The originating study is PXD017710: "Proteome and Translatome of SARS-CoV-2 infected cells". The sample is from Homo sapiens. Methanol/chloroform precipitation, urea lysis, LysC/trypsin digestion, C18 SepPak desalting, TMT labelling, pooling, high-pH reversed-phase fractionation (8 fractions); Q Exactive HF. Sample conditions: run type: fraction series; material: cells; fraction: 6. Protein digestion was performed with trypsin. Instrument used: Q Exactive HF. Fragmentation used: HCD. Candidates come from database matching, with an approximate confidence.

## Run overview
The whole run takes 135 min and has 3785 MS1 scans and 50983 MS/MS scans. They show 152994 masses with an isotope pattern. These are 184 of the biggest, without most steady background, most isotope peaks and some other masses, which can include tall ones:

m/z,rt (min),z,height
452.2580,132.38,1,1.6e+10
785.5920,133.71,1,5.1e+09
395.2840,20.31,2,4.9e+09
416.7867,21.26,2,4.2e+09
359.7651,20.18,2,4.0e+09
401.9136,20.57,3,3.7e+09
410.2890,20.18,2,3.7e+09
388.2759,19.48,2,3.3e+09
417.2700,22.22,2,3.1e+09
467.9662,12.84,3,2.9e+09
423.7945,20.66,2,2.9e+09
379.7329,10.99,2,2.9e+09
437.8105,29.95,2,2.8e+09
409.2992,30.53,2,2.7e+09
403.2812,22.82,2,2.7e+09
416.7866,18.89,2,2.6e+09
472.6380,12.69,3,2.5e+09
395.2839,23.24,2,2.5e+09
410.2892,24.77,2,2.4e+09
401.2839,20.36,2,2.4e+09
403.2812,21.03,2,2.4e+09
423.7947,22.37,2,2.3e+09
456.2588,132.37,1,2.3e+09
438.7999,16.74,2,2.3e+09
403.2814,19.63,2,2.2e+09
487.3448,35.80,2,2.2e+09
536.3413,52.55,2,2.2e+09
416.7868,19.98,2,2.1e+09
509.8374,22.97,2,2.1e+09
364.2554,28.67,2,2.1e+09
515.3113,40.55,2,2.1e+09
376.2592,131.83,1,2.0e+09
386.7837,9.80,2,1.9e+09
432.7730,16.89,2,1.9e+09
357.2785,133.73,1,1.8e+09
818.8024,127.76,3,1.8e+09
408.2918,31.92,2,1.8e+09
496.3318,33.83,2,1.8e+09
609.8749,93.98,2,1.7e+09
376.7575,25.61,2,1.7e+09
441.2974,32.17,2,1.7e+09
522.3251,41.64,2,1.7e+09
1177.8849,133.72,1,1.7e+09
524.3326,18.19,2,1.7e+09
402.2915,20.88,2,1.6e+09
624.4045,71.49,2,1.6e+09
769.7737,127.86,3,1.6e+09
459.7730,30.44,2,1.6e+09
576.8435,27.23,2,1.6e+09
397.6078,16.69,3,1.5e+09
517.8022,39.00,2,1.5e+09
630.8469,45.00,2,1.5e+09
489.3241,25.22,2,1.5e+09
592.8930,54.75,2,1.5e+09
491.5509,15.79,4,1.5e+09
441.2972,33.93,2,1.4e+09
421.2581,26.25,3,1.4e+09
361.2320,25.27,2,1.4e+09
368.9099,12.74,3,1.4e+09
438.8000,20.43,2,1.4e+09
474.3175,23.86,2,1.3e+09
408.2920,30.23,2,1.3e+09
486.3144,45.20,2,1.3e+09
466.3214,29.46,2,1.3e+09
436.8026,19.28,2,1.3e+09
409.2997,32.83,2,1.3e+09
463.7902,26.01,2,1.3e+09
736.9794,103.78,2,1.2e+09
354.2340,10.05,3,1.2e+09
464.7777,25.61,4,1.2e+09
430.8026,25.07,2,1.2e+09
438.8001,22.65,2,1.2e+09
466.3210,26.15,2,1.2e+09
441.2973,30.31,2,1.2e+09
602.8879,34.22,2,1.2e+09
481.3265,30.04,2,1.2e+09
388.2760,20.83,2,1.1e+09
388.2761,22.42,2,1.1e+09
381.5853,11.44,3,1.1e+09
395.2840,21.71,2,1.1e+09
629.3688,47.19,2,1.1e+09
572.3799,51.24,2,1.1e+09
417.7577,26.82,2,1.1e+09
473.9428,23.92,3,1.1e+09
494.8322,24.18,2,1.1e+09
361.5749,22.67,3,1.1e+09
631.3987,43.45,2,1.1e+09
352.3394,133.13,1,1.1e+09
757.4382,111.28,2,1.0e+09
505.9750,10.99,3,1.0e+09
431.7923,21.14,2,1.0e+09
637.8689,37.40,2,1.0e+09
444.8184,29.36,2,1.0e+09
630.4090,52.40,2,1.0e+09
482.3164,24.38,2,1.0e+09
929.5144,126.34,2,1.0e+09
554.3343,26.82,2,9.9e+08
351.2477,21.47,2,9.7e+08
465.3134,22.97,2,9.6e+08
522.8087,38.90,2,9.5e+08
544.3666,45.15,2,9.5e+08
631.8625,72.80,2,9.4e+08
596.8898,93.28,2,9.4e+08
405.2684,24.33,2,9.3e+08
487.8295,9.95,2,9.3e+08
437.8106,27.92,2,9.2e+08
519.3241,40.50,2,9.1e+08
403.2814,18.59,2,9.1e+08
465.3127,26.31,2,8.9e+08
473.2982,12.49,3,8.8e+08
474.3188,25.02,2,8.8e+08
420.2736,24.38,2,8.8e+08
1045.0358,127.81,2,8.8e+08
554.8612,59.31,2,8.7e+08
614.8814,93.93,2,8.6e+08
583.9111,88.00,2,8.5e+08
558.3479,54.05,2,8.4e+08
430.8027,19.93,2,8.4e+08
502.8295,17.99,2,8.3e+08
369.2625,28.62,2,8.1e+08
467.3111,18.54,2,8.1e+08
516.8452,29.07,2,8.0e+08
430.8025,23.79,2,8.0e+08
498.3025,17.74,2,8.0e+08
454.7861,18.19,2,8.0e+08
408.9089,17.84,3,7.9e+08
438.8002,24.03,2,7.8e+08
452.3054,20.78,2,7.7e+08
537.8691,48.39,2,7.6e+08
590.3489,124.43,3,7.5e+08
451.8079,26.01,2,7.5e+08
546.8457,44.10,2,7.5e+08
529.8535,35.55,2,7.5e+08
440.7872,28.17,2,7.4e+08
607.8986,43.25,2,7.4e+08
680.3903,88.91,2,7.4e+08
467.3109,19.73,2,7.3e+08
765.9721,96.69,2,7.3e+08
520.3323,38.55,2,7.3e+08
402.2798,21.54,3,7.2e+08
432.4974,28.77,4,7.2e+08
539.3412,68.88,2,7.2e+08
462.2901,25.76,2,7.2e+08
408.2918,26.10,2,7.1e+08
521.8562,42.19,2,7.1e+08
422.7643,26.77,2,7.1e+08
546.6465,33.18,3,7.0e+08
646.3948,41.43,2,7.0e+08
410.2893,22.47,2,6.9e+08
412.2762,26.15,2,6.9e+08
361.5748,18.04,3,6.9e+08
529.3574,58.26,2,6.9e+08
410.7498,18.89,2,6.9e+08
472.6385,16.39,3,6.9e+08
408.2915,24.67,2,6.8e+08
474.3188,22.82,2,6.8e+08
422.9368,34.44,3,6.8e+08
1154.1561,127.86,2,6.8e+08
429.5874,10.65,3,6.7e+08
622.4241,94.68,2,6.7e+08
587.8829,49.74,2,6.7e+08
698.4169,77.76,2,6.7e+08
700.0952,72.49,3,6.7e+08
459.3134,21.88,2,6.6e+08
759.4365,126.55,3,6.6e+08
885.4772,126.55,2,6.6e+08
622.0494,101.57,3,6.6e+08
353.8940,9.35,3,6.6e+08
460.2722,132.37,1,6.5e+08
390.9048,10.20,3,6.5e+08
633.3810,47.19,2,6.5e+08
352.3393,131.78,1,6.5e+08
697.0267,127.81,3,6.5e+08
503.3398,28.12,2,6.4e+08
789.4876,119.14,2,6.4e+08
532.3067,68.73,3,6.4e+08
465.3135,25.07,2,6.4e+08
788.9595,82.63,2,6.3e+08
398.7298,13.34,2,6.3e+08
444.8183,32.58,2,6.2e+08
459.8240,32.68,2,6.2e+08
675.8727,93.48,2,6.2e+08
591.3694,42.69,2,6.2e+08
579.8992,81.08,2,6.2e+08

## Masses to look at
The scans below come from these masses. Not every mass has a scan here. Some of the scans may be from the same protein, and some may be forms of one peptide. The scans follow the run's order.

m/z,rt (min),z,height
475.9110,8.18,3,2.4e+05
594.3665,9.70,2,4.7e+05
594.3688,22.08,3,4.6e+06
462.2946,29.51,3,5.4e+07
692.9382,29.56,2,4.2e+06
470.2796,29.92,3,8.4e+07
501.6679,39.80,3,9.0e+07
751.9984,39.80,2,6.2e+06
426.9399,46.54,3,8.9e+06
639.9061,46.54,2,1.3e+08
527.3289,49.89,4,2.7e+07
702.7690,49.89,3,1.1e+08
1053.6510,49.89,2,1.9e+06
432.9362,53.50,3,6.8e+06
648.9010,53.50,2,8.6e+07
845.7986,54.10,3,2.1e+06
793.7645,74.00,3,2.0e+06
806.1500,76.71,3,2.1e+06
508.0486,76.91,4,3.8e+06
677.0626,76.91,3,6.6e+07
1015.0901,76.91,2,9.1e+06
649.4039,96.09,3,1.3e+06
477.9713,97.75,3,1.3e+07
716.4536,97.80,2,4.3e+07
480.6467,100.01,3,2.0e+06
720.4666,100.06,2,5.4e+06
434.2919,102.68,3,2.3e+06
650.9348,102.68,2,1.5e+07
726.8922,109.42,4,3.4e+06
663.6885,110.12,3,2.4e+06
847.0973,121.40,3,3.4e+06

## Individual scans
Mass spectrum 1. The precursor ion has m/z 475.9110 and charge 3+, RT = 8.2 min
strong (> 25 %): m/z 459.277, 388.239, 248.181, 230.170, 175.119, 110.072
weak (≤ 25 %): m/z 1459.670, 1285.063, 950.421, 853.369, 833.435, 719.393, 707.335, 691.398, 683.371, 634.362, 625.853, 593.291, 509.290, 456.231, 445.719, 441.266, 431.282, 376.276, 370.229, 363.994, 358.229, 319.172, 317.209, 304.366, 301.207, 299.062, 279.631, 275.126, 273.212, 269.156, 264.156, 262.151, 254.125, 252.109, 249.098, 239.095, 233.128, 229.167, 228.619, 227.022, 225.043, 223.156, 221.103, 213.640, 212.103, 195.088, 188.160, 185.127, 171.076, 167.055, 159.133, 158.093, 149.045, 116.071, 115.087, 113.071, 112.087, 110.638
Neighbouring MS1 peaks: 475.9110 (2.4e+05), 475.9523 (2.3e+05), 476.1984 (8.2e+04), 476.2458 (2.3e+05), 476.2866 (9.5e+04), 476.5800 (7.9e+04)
Annotation: 175.119: y1+ | 262.151: y2+ | 319.172: y3+ | 456.231: y4+ | 228.619: y4++ | 593.291: y5+ | 707.335: y6+ | 301.207: b1+ | 388.239: b2+ | 459.277: b3+ | 719.393: b5+ | 833.435: b6+ | 158.093: y1-NH3+ | 853.369: y7-NH3+ | 950.421: y8-NH3+ | 370.229: b2-H2O+ | 441.266: b3-H2O+ | 273.212: a1+ | 431.282: a3+ | 691.398: a5+ | 195.088: int HG | 252.109: int NH | 275.126: int HH | 110.072: immonium H | 112.087: immonium R-NH3 | 230.170: whole tag
Proposed sequence: [TMT6plex]-ASAPYNHHGSR
Posterior probability: 0.99
Source protein: Cleavage and polyadenylation specificity factor subunit 7 (CPSF7, Q8N684)

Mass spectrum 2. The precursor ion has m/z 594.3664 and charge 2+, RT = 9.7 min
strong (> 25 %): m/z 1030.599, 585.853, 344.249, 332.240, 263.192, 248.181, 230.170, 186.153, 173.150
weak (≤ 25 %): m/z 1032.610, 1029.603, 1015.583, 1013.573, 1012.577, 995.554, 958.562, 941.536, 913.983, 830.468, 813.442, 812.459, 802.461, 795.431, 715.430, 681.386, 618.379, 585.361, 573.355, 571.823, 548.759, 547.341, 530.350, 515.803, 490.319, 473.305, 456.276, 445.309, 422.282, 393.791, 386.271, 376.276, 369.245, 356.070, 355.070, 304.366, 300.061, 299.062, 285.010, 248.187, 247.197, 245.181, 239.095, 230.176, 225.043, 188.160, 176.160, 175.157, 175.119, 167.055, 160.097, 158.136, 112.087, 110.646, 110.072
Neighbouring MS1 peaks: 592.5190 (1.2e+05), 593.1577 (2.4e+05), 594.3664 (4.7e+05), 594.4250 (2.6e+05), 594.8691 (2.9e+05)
Annotation: 376.276: y1+ | 490.319: y2+ | 547.341: y3+ | 618.379: y4+ | 715.430: y5+ | 802.461: y6+ | 386.271: b1+ | 473.305: b2+ | 812.459: b6+ | 456.276: b2-NH3+ | 681.386: b5-NH3+ | 795.431: b6-NH3+ | 445.309: a2+ | 585.361: p-H2O++ | 585.853: p-NH3++ | 112.087: immonium R-NH3 | 230.170: whole tag
Proposed sequence: [TMT6plex]-RSPAGNK[TMT6plex]
Posterior probability: 0.99
Source protein: FERM, ARHGEF and pleckstrin domain-containing protein 1 (FARP1, Q9Y4F1)

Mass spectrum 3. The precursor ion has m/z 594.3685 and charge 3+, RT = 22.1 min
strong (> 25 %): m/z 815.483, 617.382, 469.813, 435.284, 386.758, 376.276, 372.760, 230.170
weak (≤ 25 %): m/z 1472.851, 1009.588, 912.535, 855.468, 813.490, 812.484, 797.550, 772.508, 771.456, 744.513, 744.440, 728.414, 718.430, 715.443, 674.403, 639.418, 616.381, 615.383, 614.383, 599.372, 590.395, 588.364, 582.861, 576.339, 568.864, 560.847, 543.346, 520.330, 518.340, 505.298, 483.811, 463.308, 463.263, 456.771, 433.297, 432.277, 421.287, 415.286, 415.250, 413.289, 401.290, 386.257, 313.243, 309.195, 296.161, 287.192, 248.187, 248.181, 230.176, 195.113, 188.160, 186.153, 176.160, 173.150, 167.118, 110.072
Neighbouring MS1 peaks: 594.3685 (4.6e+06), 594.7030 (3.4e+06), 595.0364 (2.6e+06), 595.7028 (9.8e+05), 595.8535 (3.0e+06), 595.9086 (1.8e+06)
Annotation: 376.276: y1+ | 433.297: y2+ | 520.330: y3+ | 617.382: y4+ | 309.195: y4++ | 718.430: y5+ | 815.483: y6+ | 912.535: y7+ | 456.771: y7++ | 1009.588: y8+ | 505.298: y8++ | 287.192: b1+ | 415.250: b2+ | 772.508: b3+ | 386.758: b3++ | 435.284: b4++ | 483.811: b5++ | 582.861: b7++ | 415.286: y2-H2O+ | 599.372: y4-H2O+ | 744.513: a3+ | 588.364: p-H2O+++ | 167.118: int PP-CO | 195.113: int PP | 296.161: int PPT | 230.170: whole tag
Proposed sequence: [TMT6plex]-GQK[TMT6plex]PPPTPSGK[TMT6plex]
Posterior probability: 0.99
Source protein: FERM, ARHGEF and pleckstrin domain-containing protein 1 (FARP1, Q9Y4F1)

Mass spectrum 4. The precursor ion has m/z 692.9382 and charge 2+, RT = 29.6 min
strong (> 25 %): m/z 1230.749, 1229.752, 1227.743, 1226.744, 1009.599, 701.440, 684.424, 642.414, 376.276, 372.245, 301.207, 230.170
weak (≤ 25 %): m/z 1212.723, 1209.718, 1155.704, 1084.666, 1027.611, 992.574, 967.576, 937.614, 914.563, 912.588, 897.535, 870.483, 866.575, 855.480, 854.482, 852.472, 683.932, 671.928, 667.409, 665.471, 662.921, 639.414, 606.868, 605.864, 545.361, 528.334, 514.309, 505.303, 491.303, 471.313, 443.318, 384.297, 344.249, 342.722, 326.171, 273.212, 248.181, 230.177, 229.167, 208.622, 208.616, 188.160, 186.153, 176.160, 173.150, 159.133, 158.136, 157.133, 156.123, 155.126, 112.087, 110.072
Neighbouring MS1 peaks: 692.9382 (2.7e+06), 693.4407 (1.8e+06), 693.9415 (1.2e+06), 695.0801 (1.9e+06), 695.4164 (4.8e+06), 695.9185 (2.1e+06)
Annotation: 376.276: y1+ | 491.303: y2+ | 701.440: y4+ | 914.563: y6+ | 1084.666: y8+ | 301.207: b1+ | 372.245: b2+ | 471.313: b3+ | 528.334: b4+ | 342.722: b5++ | 1009.599: b8+ | 505.303: b8++ | 897.535: y6-NH3+ | 667.409: b5-NH3+ | 992.574: b8-NH3+ | 273.212: a1+ | 344.249: a2+ | 443.318: a3+ | 683.932: p-H2O++ | 326.171: int PLD | 112.087: immonium R-NH3 | 230.170: whole tag
Proposed sequence: [TMT6plex]-AAVGRPLDK[TMT6plex]
Posterior probability: 0.99
Source protein: Programmed cell death 6-interacting protein (PDCD6IP, Q8WUM4)

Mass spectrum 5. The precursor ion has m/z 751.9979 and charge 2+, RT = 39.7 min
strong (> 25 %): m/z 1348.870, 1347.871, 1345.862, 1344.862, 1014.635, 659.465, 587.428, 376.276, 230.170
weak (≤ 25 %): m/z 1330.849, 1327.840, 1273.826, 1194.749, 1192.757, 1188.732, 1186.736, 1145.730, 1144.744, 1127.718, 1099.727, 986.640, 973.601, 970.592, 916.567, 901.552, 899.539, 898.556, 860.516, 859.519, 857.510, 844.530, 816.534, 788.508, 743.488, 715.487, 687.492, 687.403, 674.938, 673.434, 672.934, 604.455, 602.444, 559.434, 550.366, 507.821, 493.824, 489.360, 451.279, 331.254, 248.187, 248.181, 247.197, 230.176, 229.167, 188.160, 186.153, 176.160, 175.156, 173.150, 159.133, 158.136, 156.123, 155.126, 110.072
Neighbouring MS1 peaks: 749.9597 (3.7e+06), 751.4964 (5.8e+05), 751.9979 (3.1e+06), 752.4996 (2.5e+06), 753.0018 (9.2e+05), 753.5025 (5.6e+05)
Annotation: 376.276: y1+ | 489.360: y2+ | 602.444: y3+ | 659.465: y4+ | 788.508: y5+ | 916.567: y6+ | 587.428: b1+ | 715.487: b2+ | 844.530: b3+ | 901.552: b4+ | 451.279: b4++ | 1014.635: b5+ | 507.821: b5++ | 1127.718: b6+ | 898.556: y6-H2O+ | 899.539: y6-NH3+ | 559.434: a1+ | 687.492: a2+ | 816.534: a3+ | 986.640: a5+ | 1099.727: a6+ | 743.488: p-NH3++ | 230.170: whole tag
Proposed sequence: [TMT6plex]-K[TMT6plex]QEGLLK[TMT6plex]
Posterior probability: 0.99
Source protein: Programmed cell death 6-interacting protein (PDCD6IP, Q8WUM4)

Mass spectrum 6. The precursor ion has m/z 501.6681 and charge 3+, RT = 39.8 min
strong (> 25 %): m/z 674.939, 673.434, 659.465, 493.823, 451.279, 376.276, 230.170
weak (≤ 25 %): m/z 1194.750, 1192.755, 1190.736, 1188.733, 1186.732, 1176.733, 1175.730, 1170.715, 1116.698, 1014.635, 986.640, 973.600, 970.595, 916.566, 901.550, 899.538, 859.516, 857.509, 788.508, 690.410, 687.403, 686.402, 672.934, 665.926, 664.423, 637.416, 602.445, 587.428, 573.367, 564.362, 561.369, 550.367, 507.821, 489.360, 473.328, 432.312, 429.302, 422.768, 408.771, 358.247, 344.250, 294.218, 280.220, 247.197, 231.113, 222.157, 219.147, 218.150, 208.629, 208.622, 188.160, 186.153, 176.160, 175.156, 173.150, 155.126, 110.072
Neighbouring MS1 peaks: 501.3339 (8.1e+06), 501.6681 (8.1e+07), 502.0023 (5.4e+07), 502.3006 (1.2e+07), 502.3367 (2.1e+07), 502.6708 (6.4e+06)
The same neutral mass as scan 5, at another charge and at about the same time. Recurring here: that scan's b5+, b5++, y1+, y2+, y3+, y4+, y5+ and y6+.
Annotation: 376.276: y1+ | 489.360: y2+ | 602.445: y3+ | 659.465: y4+ | 788.508: y5+ | 916.566: y6+ | 587.428: b1+ | 294.218: b1++ | 358.247: b2++ | 422.768: b3++ | 901.550: b4+ | 451.279: b4++ | 1014.635: b5+ | 507.821: b5++ | 564.362: b6++ | 899.538: y6-NH3+ | 986.640: a5+ | 230.170: whole tag
Proposed sequence: [TMT6plex]-K[TMT6plex]QEGLLK[TMT6plex]
Posterior probability: 0.99
Source protein: Programmed cell death 6-interacting protein (PDCD6IP, Q8WUM4)

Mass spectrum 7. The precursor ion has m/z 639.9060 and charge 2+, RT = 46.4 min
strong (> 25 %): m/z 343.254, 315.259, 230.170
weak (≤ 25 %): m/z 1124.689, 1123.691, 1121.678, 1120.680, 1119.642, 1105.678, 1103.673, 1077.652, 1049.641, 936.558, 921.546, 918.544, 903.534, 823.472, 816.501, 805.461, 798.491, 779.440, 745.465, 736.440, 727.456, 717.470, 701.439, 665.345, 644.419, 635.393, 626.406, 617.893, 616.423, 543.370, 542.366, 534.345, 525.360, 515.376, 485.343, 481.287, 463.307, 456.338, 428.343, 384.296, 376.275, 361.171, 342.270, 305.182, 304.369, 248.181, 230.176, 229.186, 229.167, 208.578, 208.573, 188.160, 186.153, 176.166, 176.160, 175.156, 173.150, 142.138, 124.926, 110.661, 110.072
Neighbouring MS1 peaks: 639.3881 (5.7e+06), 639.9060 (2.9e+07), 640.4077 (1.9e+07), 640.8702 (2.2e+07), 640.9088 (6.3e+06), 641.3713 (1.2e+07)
Annotation: 376.275: y1+ | 463.307: y2+ | 534.345: y3+ | 635.393: y4+ | 736.440: y5+ | 823.472: y6+ | 936.558: y7+ | 343.254: b1+ | 456.338: b2+ | 543.370: b3+ | 644.419: b4+ | 745.465: b5+ | 816.501: b6+ | 903.534: b7+ | 805.461: y6-H2O+ | 918.544: y7-H2O+ | 525.360: b3-H2O+ | 626.406: b4-H2O+ | 727.456: b5-H2O+ | 798.491: b6-H2O+ | 315.259: a1+ | 428.343: a2+ | 515.376: a3+ | 616.423: a4+ | 717.470: a5+ | 361.171: int STTA | 230.170: whole tag
Proposed sequence: [TMT6plex]-IISTTASK[TMT6plex]
Posterior probability: 0.99
Source protein: Vesicle-associated membrane protein-associated protein B/C (VAPB, O95292)

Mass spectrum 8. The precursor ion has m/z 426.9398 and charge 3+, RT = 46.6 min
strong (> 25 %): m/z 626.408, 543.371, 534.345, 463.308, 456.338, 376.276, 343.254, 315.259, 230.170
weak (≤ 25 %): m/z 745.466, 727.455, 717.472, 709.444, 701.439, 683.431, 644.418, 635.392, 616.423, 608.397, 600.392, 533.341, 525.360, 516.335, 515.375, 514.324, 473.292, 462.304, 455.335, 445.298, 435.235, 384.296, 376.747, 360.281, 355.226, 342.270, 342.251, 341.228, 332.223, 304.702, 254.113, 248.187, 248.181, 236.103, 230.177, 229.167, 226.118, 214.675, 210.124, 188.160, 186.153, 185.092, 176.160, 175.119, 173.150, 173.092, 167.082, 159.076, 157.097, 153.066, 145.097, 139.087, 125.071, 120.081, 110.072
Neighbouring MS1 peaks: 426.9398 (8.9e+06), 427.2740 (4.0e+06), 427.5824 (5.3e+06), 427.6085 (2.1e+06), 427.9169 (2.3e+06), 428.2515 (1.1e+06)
The same neutral mass as scan 7, at another charge and at about the same time. Shared peaks include scan 7's b2+, b3+, b4+, b5+, y1+, y2+, y3+ and y4+.
Annotation: 376.276: y1+ | 463.308: y2+ | 534.345: y3+ | 635.392: y4+ | 343.254: b1+ | 456.338: b2+ | 543.371: b3+ | 644.418: b4+ | 745.466: b5+ | 445.298: y2-H2O+ | 516.335: y3-H2O+ | 525.360: b3-H2O+ | 626.408: b4-H2O+ | 727.455: b5-H2O+ | 315.259: a1+ | 515.375: a3+ | 616.423: a4+ | 717.472: a5+ | 145.097: int TA-CO | 159.076: int AS | 173.092: int TA | 230.170: whole tag
Proposed sequence: [TMT6plex]-IISTTASK[TMT6plex]
Posterior probability: 0.99
Source protein: Vesicle-associated membrane protein-associated protein B/C (VAPB, O95292)

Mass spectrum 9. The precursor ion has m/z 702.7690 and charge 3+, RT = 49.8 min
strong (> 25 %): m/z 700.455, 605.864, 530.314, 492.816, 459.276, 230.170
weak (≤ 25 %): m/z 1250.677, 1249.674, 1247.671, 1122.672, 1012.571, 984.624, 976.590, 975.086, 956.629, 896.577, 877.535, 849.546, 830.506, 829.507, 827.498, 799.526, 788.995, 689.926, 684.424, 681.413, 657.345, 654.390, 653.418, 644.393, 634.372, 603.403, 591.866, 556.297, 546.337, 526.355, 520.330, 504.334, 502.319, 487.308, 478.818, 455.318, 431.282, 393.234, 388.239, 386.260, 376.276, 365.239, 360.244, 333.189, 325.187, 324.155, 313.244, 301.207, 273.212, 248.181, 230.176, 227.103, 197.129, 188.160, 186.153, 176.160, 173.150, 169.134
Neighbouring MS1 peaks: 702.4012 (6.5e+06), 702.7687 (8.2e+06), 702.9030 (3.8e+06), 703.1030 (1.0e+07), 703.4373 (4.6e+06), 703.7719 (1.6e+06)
Annotation: 376.276: y1+ | 504.334: y2+ | 603.403: y3+ | 700.455: y4+ | 799.526: y5+ | 896.577: y6+ | 1122.672: y8+ | 788.995: y10++ | 301.207: b1+ | 388.239: b2+ | 459.276: b3+ | 530.314: b4+ | 984.624: b6+ | 492.816: b6++ | 605.864: b8++ | 654.390: b9++ | 487.308: y2-NH3+ | 273.212: a1+ | 360.244: a2+ | 431.282: a3+ | 502.319: a4+ | 956.629: a6+ | 169.134: int PV-CO | 197.129: int PV | 227.103: int PE | 324.155: int PEP | 325.187: int PVQ | 455.318: int PK[TMT6plex] | 526.355: int APK[TMT6plex] | 681.413: int PK[TMT6plex]PE | 877.535: int PK[TMT6plex]PEPV | 230.170: whole tag
Proposed sequence: [TMT6plex]-ASAAPK[TMT6plex]PEPVPVQK[TMT6plex]
Posterior probability: 0.99
Source protein: PDZ and LIM domain protein 5 (PDLIM5, Q96HC4)

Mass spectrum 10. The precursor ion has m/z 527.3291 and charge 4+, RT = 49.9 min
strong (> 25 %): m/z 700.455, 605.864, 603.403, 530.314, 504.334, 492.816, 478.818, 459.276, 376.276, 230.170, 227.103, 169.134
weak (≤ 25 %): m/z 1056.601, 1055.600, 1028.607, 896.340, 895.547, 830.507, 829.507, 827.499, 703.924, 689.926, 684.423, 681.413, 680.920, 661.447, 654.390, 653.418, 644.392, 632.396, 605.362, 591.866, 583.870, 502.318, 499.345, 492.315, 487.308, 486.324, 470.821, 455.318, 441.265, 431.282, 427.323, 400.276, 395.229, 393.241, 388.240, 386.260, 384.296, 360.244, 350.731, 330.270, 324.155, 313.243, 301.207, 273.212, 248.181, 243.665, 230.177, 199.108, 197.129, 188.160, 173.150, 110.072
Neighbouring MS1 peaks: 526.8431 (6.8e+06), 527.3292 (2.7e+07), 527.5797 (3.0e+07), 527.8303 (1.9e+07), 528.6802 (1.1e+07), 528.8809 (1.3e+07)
Same neutral mass as scan 9, in a different charge state and at about the same time. Shared peaks include scan 9's b4+, b6++, b8++, b9++, y1+, y2+, y3+ and y4+.
Annotation: 376.276: y1+ | 504.334: y2+ | 603.403: y3+ | 700.455: y4+ | 350.731: y4++ | 301.207: b1+ | 388.240: b2+ | 459.276: b3+ | 530.314: b4+ | 492.816: b6++ | 605.864: b8++ | 654.390: b9++ | 703.924: b10++ | 486.324: y2-H2O+ | 487.308: y2-NH3+ | 441.265: b3-H2O+ | 273.212: a1+ | 360.244: a2+ | 431.282: a3+ | 502.318: a4+ | 169.134: int PV-CO | 197.129: int PV | 199.108: int PE-CO | 227.103: int PE | 324.155: int PEP | 427.323: int PK[TMT6plex]-CO | 455.318: int PK[TMT6plex] | 681.413: int PK[TMT6plex]PE | 230.170: whole tag
Proposed sequence: [TMT6plex]-ASAAPK[TMT6plex]PEPVPVQK[TMT6plex]
Posterior probability: 0.99
Source protein: PDZ and LIM domain protein 5 (PDLIM5, Q96HC4)

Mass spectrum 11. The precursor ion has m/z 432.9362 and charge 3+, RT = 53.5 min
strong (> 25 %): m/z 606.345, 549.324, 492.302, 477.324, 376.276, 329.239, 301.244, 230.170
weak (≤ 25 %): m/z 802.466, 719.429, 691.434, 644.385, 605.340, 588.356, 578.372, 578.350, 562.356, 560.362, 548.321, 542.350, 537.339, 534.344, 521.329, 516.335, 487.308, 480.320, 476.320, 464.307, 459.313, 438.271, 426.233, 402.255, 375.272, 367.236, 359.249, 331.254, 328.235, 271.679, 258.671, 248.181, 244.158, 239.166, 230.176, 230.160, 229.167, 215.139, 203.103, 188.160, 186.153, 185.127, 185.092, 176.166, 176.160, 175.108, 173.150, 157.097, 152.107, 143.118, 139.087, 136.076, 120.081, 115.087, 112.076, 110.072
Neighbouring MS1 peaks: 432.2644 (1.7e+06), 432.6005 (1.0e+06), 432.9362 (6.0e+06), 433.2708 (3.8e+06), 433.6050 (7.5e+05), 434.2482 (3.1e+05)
Annotation: 376.276: y1+ | 477.324: y2+ | 239.166: y2++ | 578.372: y3+ | 329.239: b1+ | 492.302: b2+ | 549.324: b3+ | 606.345: b4+ | 719.429: b5+ | 359.249: y1-NH3+ | 459.313: y2-H2O+ | 230.160: y2-H2O++ | 560.362: y3-H2O+ | 802.466: b6-H2O+ | 301.244: a1+ | 464.307: a2+ | 521.329: a3+ | 578.350: a4+ | 691.434: a5+ | 175.108: int TT-CO | 185.092: int TT-H2O | 203.103: int TT | 215.139: int LT | 136.076: immonium Y | 230.170: whole tag
Proposed sequence: [TMT6plex]-VYGGLTTK[TMT6plex]
Posterior probability: 0.99
Source protein: Programmed cell death 6-interacting protein (PDCD6IP, Q8WUM4)

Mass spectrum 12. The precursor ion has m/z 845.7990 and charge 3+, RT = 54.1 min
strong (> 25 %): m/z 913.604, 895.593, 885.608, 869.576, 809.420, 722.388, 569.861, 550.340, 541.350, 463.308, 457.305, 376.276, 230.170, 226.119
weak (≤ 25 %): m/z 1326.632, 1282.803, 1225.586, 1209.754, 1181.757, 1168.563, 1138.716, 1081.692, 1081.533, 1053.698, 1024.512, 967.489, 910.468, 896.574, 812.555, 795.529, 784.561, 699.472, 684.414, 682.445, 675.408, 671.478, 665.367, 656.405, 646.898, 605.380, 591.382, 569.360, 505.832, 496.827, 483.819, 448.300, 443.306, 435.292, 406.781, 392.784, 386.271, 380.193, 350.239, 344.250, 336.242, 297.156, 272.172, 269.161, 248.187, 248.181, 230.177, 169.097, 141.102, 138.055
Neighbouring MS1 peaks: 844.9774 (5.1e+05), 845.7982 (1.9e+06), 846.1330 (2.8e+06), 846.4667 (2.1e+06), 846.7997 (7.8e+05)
Annotation: 376.276: y1+ | 463.308: y2+ | 550.340: y3+ | 665.367: y4+ | 722.388: y5+ | 809.420: y6+ | 910.468: y7+ | 967.489: y8+ | 1024.512: y9+ | 1081.533: y10+ | 1168.563: y11+ | 1225.586: y12+ | 1326.632: y13+ | 386.271: b1+ | 699.472: b4+ | 350.239: b4++ | 812.555: b5+ | 406.781: b5++ | 913.604: b6+ | 457.305: b6++ | 505.832: b7++ | 1081.692: b8+ | 541.350: b8++ | 1138.716: b9+ | 569.861: b9++ | 1209.754: b10+ | 605.380: b10++ | 684.414: b12++ | 569.360: b3-NH3+ | 682.445: b4-NH3+ | 795.529: b5-NH3+ | 895.593: b6-H2O+ | 896.574: b6-NH3+ | 448.300: b6-H2O++ | 496.827: b7-H2O++ | 646.898: b11-H2O++ | 675.408: b12-H2O++ | 671.478: a4+ | 784.561: a5+ | 885.608: a6+ | 1053.698: a8+ | 1181.757: a10+ | 141.102: int PA-CO | 169.097: int PA | 226.119: int PAG | 297.156: int PAGA | 230.170: whole tag
Proposed sequence: [TMT6plex]-RVTLLTPAGATGSGGGTSGDSSK[TMT6plex]
Posterior probability: 0.99
Source protein: Regulator of nonsense transcripts 3B (UPF3B, Q9BZI7)

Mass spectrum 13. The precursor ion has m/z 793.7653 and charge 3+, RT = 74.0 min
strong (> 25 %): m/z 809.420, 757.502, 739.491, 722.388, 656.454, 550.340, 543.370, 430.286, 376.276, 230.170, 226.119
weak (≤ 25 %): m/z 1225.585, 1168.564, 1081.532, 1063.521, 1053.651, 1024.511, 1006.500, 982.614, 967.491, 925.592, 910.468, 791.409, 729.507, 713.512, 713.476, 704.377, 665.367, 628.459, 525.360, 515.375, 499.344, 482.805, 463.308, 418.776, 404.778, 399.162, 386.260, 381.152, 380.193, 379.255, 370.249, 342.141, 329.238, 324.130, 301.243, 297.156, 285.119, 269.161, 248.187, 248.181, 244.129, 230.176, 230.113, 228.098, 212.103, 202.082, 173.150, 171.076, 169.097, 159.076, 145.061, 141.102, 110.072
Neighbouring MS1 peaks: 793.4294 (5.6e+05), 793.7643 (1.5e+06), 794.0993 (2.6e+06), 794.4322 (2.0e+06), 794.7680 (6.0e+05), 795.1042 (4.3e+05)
Against scan 12, the neutral mass is about 156.10 Da lighter. Shared peaks include scan 12's y5+, y6+, y7+, y8+, y9+, y10+, y11+ and y12+. Shifted by that mass: that scan's b4+ to 543.370 (b3+ here), b5+ to 656.454 (b4+ here), b6+ to 757.502 (b5+ here), b8+ to 925.592 (b7+ here), b9+ to 982.614 (b8+ here).
Annotation: 376.276: y1+ | 463.308: y2+ | 550.340: y3+ | 665.367: y4+ | 722.388: y5+ | 809.420: y6+ | 910.468: y7+ | 967.491: y8+ | 1024.511: y9+ | 1081.532: y10+ | 1168.564: y11+ | 1225.585: y12+ | 329.238: b1+ | 430.286: b2+ | 543.370: b3+ | 656.454: b4+ | 757.502: b5+ | 925.592: b7+ | 982.614: b8+ | 1053.651: b9+ | 704.377: y5-H2O+ | 791.409: y6-H2O+ | 1006.500: y9-H2O+ | 1063.521: y10-H2O+ | 525.360: b3-H2O+ | 739.491: b5-H2O+ | 301.243: a1+ | 515.375: a3+ | 628.459: a4+ | 729.507: a5+ | 141.102: int PA-CO | 145.061: int GS | 159.076: int TG | 169.097: int PA | 202.082: int GSG | 212.103: int GAT-H2O | 226.119: int PAG | 230.113: int GAT | 297.156: int PAGA | 230.170: whole tag
Proposed sequence: [TMT6plex]-VTLLTPAGATGSGGGTSGDSSK[TMT6plex]
Posterior probability: 0.99
Source protein: Regulator of nonsense transcripts 3B (UPF3B, Q9BZI7)

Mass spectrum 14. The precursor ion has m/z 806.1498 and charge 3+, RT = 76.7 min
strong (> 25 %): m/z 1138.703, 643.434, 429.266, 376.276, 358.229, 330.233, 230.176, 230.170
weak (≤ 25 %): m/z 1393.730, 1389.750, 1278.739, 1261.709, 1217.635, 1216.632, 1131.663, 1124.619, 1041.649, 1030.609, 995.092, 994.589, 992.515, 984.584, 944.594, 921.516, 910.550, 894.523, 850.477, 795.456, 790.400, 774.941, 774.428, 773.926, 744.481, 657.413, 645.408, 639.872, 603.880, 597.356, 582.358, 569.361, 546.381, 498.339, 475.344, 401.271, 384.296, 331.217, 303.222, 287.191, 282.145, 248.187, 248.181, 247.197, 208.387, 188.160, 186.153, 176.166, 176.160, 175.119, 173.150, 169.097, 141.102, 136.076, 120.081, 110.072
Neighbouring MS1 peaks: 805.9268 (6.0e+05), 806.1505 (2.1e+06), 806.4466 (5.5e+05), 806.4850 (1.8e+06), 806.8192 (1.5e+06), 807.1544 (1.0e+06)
Annotation: 376.276: y1+ | 475.344: y2+ | 546.381: y3+ | 643.434: y4+ | 744.481: y5+ | 944.594: y7+ | 1041.649: y8+ | 1138.703: y9+ | 910.550: y15++ | 994.589: y17++ | 358.229: b1+ | 429.266: b2+ | 597.356: b4+ | 795.456: b6+ | 894.523: b7+ | 582.358: b9++ | 1278.739: b10+ | 639.872: b10++ | 1261.709: b10-NH3+ | 330.233: a1+ | 401.271: a2+ | 569.361: a4+ | 141.102: int AP-CO | 169.097: int AP | 282.145: int PPS | 230.170: whole tag | 995.092: y17++ isotope
Proposed sequence: [TMT6plex]-QAPAPTVIRDPPSITPAVK[TMT6plex]
Posterior probability: 0.99
Source protein: Chromatin assembly factor 1 subunit B (CHAF1B, Q13112)

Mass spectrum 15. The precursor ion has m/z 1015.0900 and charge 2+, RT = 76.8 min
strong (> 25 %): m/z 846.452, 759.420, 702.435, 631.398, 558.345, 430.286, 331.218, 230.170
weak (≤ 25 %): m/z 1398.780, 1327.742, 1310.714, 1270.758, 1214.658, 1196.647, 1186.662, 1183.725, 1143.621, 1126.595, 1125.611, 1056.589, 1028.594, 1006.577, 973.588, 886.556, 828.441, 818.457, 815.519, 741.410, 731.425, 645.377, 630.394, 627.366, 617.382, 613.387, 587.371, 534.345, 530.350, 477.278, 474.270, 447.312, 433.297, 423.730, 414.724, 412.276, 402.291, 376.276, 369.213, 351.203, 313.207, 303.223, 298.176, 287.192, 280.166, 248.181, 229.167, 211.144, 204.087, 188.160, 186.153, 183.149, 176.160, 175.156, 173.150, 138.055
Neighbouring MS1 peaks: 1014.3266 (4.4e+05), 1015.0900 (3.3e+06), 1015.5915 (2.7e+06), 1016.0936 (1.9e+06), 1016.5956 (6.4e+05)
Annotation: 376.276: y1+ | 433.297: y2+ | 534.345: y3+ | 631.398: y4+ | 702.435: y5+ | 815.519: y6+ | 886.556: y7+ | 973.588: y8+ | 1183.725: y10+ | 1270.758: y11+ | 331.218: b1+ | 430.286: b2+ | 558.345: b3+ | 645.377: b4+ | 759.420: b5+ | 846.452: b6+ | 1056.589: b8+ | 1143.621: b9+ | 1214.658: b10+ | 1327.742: b11+ | 1398.780: b12+ | 613.387: y4-H2O+ | 412.276: b2-H2O+ | 627.366: b4-H2O+ | 741.410: b5-H2O+ | 828.441: b6-H2O+ | 1125.611: b9-H2O+ | 1126.595: b9-NH3+ | 1196.647: b10-H2O+ | 1310.714: b11-NH3+ | 303.223: a1+ | 402.291: a2+ | 530.350: a3+ | 617.382: a4+ | 731.425: a5+ | 818.457: a6+ | 1028.594: a8+ | 1186.662: a10+ | 1006.577: p-NH3++ | 183.149: int PI-CO | 211.144: int PI | 280.166: int SPI-H2O | 298.176: int SPI | 369.213: int PISA | 230.170: whole tag
Proposed sequence: [TMT6plex]-TVQSNSPISALAPTGK[TMT6plex]
Posterior probability: 0.99
Source protein: Vesicle-associated membrane protein-associated protein B/C (VAPB, O95292)

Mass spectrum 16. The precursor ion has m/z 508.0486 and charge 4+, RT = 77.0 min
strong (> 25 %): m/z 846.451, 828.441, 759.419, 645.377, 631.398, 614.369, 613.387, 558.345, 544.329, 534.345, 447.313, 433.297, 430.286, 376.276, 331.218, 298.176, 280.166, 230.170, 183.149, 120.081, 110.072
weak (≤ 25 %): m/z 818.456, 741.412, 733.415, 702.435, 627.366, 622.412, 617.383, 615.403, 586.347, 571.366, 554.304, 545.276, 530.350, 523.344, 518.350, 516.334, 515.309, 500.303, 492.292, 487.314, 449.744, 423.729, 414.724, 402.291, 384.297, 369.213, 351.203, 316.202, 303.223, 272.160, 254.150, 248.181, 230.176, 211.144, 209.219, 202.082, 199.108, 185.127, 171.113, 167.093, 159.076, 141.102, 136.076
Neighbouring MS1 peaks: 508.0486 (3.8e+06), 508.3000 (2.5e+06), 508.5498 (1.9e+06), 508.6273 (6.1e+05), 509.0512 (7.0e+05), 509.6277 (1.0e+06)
The same neutral mass as scan 15, at another charge and at about the same time. Recurring here: that scan's b4+, b5+, b6+, y1+, y2+, y3+, y4+ and y5+.
Annotation: 376.276: y1+ | 433.297: y2+ | 534.345: y3+ | 631.398: y4+ | 316.202: y4++ | 702.435: y5+ | 331.218: b1+ | 430.286: b2+ | 558.345: b3+ | 645.377: b4+ | 759.419: b5+ | 846.451: b6+ | 516.334: y3-H2O+ | 613.387: y4-H2O+ | 614.369: y4-NH3+ | 627.366: b4-H2O+ | 741.412: b5-H2O+ | 828.441: b6-H2O+ | 303.223: a1+ | 402.291: a2+ | 530.350: a3+ | 617.383: a4+ | 818.456: a6+ | 159.076: int SA | 171.113: int PT-CO | 183.149: int PI-CO | 185.127: int AL | 199.108: int PT | 202.082: int SN | 211.144: int PI | 254.150: int ISA-H2O | 272.160: int ISA | 280.166: int SPI-H2O | 298.176: int SPI | 369.213: int PISA | 230.170: whole tag
Proposed sequence: [TMT6plex]-TVQSNSPISALAPTGK[TMT6plex]
Posterior probability: 0.99
Source protein: Vesicle-associated membrane protein-associated protein B/C (VAPB, O95292)

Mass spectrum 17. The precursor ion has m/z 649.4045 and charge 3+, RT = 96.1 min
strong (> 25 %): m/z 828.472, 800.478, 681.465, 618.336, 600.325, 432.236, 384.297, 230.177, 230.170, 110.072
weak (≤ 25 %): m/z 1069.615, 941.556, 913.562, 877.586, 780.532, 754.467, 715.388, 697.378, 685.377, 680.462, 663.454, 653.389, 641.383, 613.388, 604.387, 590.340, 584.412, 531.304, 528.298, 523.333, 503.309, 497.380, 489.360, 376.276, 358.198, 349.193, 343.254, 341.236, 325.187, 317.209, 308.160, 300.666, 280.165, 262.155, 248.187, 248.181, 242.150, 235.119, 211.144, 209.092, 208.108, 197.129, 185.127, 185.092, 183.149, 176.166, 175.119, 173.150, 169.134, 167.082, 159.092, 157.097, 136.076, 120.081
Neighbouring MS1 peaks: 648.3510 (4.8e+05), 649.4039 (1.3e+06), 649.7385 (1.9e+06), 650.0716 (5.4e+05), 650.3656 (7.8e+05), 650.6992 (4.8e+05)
Annotation: no assignments
Proposed sequence: not identified

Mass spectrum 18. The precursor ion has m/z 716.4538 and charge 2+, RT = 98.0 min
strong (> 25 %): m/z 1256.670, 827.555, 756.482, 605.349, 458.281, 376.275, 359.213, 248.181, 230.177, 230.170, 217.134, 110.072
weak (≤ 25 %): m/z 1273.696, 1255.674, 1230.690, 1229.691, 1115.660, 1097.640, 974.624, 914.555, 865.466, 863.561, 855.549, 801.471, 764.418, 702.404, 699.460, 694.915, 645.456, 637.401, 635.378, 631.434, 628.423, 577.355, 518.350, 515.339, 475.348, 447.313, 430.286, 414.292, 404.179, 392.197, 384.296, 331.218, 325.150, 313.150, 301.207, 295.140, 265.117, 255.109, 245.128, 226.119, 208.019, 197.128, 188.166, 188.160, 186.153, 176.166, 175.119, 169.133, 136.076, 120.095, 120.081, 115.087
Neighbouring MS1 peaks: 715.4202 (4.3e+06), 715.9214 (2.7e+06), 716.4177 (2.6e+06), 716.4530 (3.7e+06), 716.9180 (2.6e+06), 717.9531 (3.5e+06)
Annotation: 376.275: y1+ | 447.313: y2+ | 518.350: y3+ | 631.434: y4+ | 827.555: y6+ | 974.624: y7+ | 359.213: b1+ | 458.281: b2+ | 605.349: b3+ | 702.404: b4+ | 801.471: b5+ | 914.555: b6+ | 331.218: a1+ | 430.286: a2+ | 577.355: a3+ | 120.081: immonium F | 230.170: whole tag
Proposed sequence: [TMT6plex]-EVFPVLAAK[TMT6plex]
Posterior probability: 0.99
Source protein: Programmed cell death 6-interacting protein (PDCD6IP, Q8WUM4)

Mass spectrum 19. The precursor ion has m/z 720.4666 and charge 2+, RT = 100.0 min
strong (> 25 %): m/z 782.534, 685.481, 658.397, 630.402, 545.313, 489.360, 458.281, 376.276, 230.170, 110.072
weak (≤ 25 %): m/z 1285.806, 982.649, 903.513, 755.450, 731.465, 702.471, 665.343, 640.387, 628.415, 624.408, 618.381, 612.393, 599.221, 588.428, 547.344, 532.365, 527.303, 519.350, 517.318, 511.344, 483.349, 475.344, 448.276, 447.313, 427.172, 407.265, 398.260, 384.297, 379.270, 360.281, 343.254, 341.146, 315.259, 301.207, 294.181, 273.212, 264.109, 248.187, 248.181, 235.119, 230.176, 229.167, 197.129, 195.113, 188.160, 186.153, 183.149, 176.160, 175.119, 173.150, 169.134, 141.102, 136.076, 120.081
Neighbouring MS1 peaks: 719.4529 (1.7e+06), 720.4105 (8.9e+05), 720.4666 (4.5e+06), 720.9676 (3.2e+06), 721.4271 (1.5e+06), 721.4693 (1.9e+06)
Annotation: 376.276: y1+ | 489.360: y2+ | 588.428: y3+ | 685.481: y4+ | 782.534: y5+ | 982.649: y7+ | 343.254: b1+ | 458.281: b2+ | 545.313: b3+ | 658.397: b4+ | 755.450: b5+ | 527.303: b3-H2O+ | 640.387: b4-H2O+ | 315.259: a1+ | 517.318: a3+ | 630.402: a4+ | 169.134: int PV-CO | 195.113: int PP | 197.129: int PV | 294.181: int PPV | 407.265: int LPPV | 230.170: whole tag
Proposed sequence: [TMT6plex]-LDSLPPVIK[TMT6plex]
Posterior probability: 0.99
Source protein: Nucleoporin Nup37 (NUP37, Q8NFH4)

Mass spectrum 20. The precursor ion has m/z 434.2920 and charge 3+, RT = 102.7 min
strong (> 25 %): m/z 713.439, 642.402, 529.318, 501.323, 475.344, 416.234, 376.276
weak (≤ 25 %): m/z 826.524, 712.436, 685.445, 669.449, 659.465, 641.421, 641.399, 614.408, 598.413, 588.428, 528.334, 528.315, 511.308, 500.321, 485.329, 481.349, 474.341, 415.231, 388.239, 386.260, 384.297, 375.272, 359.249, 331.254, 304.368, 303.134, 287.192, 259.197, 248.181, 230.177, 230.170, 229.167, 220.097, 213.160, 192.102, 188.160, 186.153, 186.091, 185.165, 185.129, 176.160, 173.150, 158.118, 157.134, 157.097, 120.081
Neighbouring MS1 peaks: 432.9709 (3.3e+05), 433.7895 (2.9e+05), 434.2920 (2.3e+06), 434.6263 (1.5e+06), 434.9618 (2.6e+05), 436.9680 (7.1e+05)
Annotation: 376.276: y1+ | 475.344: y2+ | 588.428: y3+ | 659.465: y4+ | 287.192: b1+ | 416.234: b2+ | 529.318: b3+ | 642.402: b4+ | 713.439: b5+ | 826.524: b6+ | 359.249: y1-NH3+ | 511.308: b3-H2O+ | 259.197: a1+ | 388.239: a2+ | 501.323: a3+ | 614.408: a4+ | 685.445: a5+ | 157.134: int LA-CO | 185.129: int LA | 185.165: int LV-CO | 213.160: int LV | 230.170: whole tag
Proposed sequence: [TMT6plex]-GELLALVK[TMT6plex]
Posterior probability: 0.99
Source protein: CDK5 regulatory subunit-associated protein 3 (CDK5RAP3, Q96JB5)

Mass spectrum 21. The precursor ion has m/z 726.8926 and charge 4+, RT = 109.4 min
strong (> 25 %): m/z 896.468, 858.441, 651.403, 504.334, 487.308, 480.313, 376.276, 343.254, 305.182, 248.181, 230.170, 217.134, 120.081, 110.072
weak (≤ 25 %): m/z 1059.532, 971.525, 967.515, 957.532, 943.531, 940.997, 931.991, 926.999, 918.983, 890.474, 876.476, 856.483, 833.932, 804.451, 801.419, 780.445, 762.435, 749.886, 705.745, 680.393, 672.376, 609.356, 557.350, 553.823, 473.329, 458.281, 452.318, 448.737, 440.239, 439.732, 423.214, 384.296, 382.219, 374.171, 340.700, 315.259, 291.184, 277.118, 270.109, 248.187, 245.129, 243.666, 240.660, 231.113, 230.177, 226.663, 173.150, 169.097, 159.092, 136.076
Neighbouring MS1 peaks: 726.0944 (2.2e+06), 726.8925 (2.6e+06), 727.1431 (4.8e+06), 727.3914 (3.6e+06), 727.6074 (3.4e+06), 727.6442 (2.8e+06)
Annotation: 376.276: y1+ | 504.334: y2+ | 651.403: y3+ | 780.445: y4+ | 343.254: b1+ | 480.313: b2+ | 240.660: b2++ | 609.356: b3+ | 305.182: b3++ | 680.393: b4+ | 340.700: b4++ | 896.468: b6+ | 448.737: b6++ | 1059.532: b7+ | 749.886: b10++ | 833.932: b12++ | 890.474: b13++ | 940.997: b14++ | 487.308: y2-NH3+ | 762.435: y4-H2O+ | 382.219: b5-H2O++ | 439.732: b6-H2O++ | 931.991: b14-H2O++ | 315.259: a1+ | 452.318: a2+ | 169.097: int PA | 217.134: int PF-CO | 245.129: int PF | 277.118: int FE | 374.171: int PFE | 440.239: int PWR | 110.072: immonium H | 120.081: immonium F | 136.076: immonium Y | 159.092: immonium W | 230.170: whole tag
Proposed sequence: [TMT6plex]-LHEATDYPWRPALTPFEFQK[TMT6plex]
Posterior probability: 0.99
Source protein: Laminin subunit gamma-1 (LAMC1, P11047)

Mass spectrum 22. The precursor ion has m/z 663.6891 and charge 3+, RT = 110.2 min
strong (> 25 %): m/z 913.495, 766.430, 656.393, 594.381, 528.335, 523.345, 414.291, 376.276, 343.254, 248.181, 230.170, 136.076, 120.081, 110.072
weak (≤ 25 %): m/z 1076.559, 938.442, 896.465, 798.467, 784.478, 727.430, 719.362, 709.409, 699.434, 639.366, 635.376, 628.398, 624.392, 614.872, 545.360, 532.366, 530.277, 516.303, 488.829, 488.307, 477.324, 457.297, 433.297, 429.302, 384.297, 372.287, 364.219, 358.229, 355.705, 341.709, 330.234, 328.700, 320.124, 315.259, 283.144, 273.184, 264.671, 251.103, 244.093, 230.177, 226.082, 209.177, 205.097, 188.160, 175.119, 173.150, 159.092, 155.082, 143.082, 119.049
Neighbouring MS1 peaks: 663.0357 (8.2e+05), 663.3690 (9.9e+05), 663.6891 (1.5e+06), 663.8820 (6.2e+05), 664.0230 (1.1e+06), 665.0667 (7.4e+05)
Annotation: 376.276: y1+ | 523.345: y2+ | 594.381: y3+ | 709.409: y4+ | 766.430: y5+ | 343.254: b1+ | 414.291: b2+ | 528.335: b3+ | 656.393: b4+ | 727.430: b5+ | 798.467: b6+ | 913.495: b7+ | 1076.559: b8+ | 639.366: b4-NH3+ | 896.465: b7-NH3+ | 315.259: a1+ | 628.398: a4+ | 699.434: a5+ | 143.082: int AA | 205.097: int FG | 244.093: int GDA | 320.124: int FGD | 120.081: immonium F | 136.076: immonium Y | 230.170: whole tag
Proposed sequence: [TMT6plex]-LANQAADYFGDAFK[TMT6plex]
Posterior probability: 0.99
Source protein: Programmed cell death 6-interacting protein (PDCD6IP, Q8WUM4)

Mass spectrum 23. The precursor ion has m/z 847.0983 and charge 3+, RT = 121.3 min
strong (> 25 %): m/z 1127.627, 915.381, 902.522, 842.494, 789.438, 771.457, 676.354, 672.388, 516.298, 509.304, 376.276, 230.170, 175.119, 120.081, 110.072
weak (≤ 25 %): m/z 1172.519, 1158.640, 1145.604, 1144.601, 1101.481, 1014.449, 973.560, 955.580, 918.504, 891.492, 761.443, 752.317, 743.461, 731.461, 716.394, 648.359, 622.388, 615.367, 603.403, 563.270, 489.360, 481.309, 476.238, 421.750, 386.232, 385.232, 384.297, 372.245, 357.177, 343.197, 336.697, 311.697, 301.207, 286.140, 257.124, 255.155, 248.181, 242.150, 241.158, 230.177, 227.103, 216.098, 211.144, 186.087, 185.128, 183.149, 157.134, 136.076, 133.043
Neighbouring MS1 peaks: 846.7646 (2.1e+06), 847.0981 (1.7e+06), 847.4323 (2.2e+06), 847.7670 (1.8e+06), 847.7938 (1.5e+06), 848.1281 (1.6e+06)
Annotation: no assignments
Proposed sequence: unidentified

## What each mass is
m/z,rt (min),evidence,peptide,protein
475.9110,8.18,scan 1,[TMT6plex]-ASAPYNHHGSR,CPSF7
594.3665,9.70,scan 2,[TMT6plex]-RSPAGNK[TMT6plex],FARP1
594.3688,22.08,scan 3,[TMT6plex]-GQK[TMT6plex]PPPTPSGK[TMT6plex],FARP1
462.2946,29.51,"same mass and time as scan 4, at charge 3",[TMT6plex]-AAVGRPLDK[TMT6plex],PDCD6IP
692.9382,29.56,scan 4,[TMT6plex]-AAVGRPLDK[TMT6plex],PDCD6IP
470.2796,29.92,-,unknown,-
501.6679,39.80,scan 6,[TMT6plex]-K[TMT6plex]QEGLLK[TMT6plex],PDCD6IP
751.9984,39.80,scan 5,[TMT6plex]-K[TMT6plex]QEGLLK[TMT6plex],PDCD6IP
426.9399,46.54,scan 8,[TMT6plex]-IISTTASK[TMT6plex],VAPB
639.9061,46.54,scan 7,[TMT6plex]-IISTTASK[TMT6plex],VAPB
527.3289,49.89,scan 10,[TMT6plex]-ASAAPK[TMT6plex]PEPVPVQK[TMT6plex],PDLIM5
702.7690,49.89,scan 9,[TMT6plex]-ASAAPK[TMT6plex]PEPVPVQK[TMT6plex],PDLIM5
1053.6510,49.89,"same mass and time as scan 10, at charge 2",[TMT6plex]-ASAAPK[TMT6plex]PEPVPVQK[TMT6plex],PDLIM5
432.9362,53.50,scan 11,[TMT6plex]-VYGGLTTK[TMT6plex],PDCD6IP
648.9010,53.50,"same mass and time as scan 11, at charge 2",[TMT6plex]-VYGGLTTK[TMT6plex],PDCD6IP
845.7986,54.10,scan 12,[TMT6plex]-RVTLLTPAGATGSGGGTSGDSSK[TMT6plex],UPF3B
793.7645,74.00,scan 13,[TMT6plex]-VTLLTPAGATGSGGGTSGDSSK[TMT6plex],UPF3B
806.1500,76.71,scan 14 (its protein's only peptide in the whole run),[TMT6plex]-QAPAPTVIRDPPSITPAVK[TMT6plex],CHAF1B (rests on one peptide)
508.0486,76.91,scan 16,[TMT6plex]-TVQSNSPISALAPTGK[TMT6plex],VAPB
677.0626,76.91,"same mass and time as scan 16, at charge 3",[TMT6plex]-TVQSNSPISALAPTGK[TMT6plex],VAPB
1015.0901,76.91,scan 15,[TMT6plex]-TVQSNSPISALAPTGK[TMT6plex],VAPB
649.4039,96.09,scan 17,unknown,-
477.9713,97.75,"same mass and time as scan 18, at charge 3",[TMT6plex]-EVFPVLAAK[TMT6plex],PDCD6IP
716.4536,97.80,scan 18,[TMT6plex]-EVFPVLAAK[TMT6plex],PDCD6IP
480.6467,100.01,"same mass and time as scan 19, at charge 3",[TMT6plex]-LDSLPPVIK[TMT6plex],NUP37
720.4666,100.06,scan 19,[TMT6plex]-LDSLPPVIK[TMT6plex],NUP37
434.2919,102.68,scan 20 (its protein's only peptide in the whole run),[TMT6plex]-GELLALVK[TMT6plex],CDK5RAP3 (rests on one peptide)
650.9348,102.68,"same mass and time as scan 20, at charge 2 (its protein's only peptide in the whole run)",[TMT6plex]-GELLALVK[TMT6plex],CDK5RAP3 (rests on one peptide)
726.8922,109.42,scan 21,[TMT6plex]-LHEATDYPWRPALTPFEFQK[TMT6plex],LAMC1
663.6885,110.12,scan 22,[TMT6plex]-LANQAADYFGDAFK[TMT6plex],PDCD6IP
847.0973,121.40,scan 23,unknown,-

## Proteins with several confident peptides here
- Scans 2 and 3: 2 peptides of FERM, ARHGEF and pleckstrin domain-containing protein 1 (FARP1, Q9Y4F1). These scans cover residues 28-38 and 432-438 of its 1045 residues.
- Scans 4, 5, 6, 11, 18 and 22: 5 peptides of Programmed cell death 6-interacting protein (PDCD6IP, Q8WUM4). These scans cover residues 52-60, 216-229, 240-248, 607-614 and 621-627 of its 868 residues.
- Scans 7, 8, 15 and 16: 2 peptides of Vesicle-associated membrane protein-associated protein B/C (VAPB, O95292). These scans cover residues 140-147 and 201-216 of its 243 residues.
- Scans 12 and 13: 2 peptides of Regulator of nonsense transcripts 3B (UPF3B, Q9BZI7). These scans cover residues 13-35 of its 483 residues.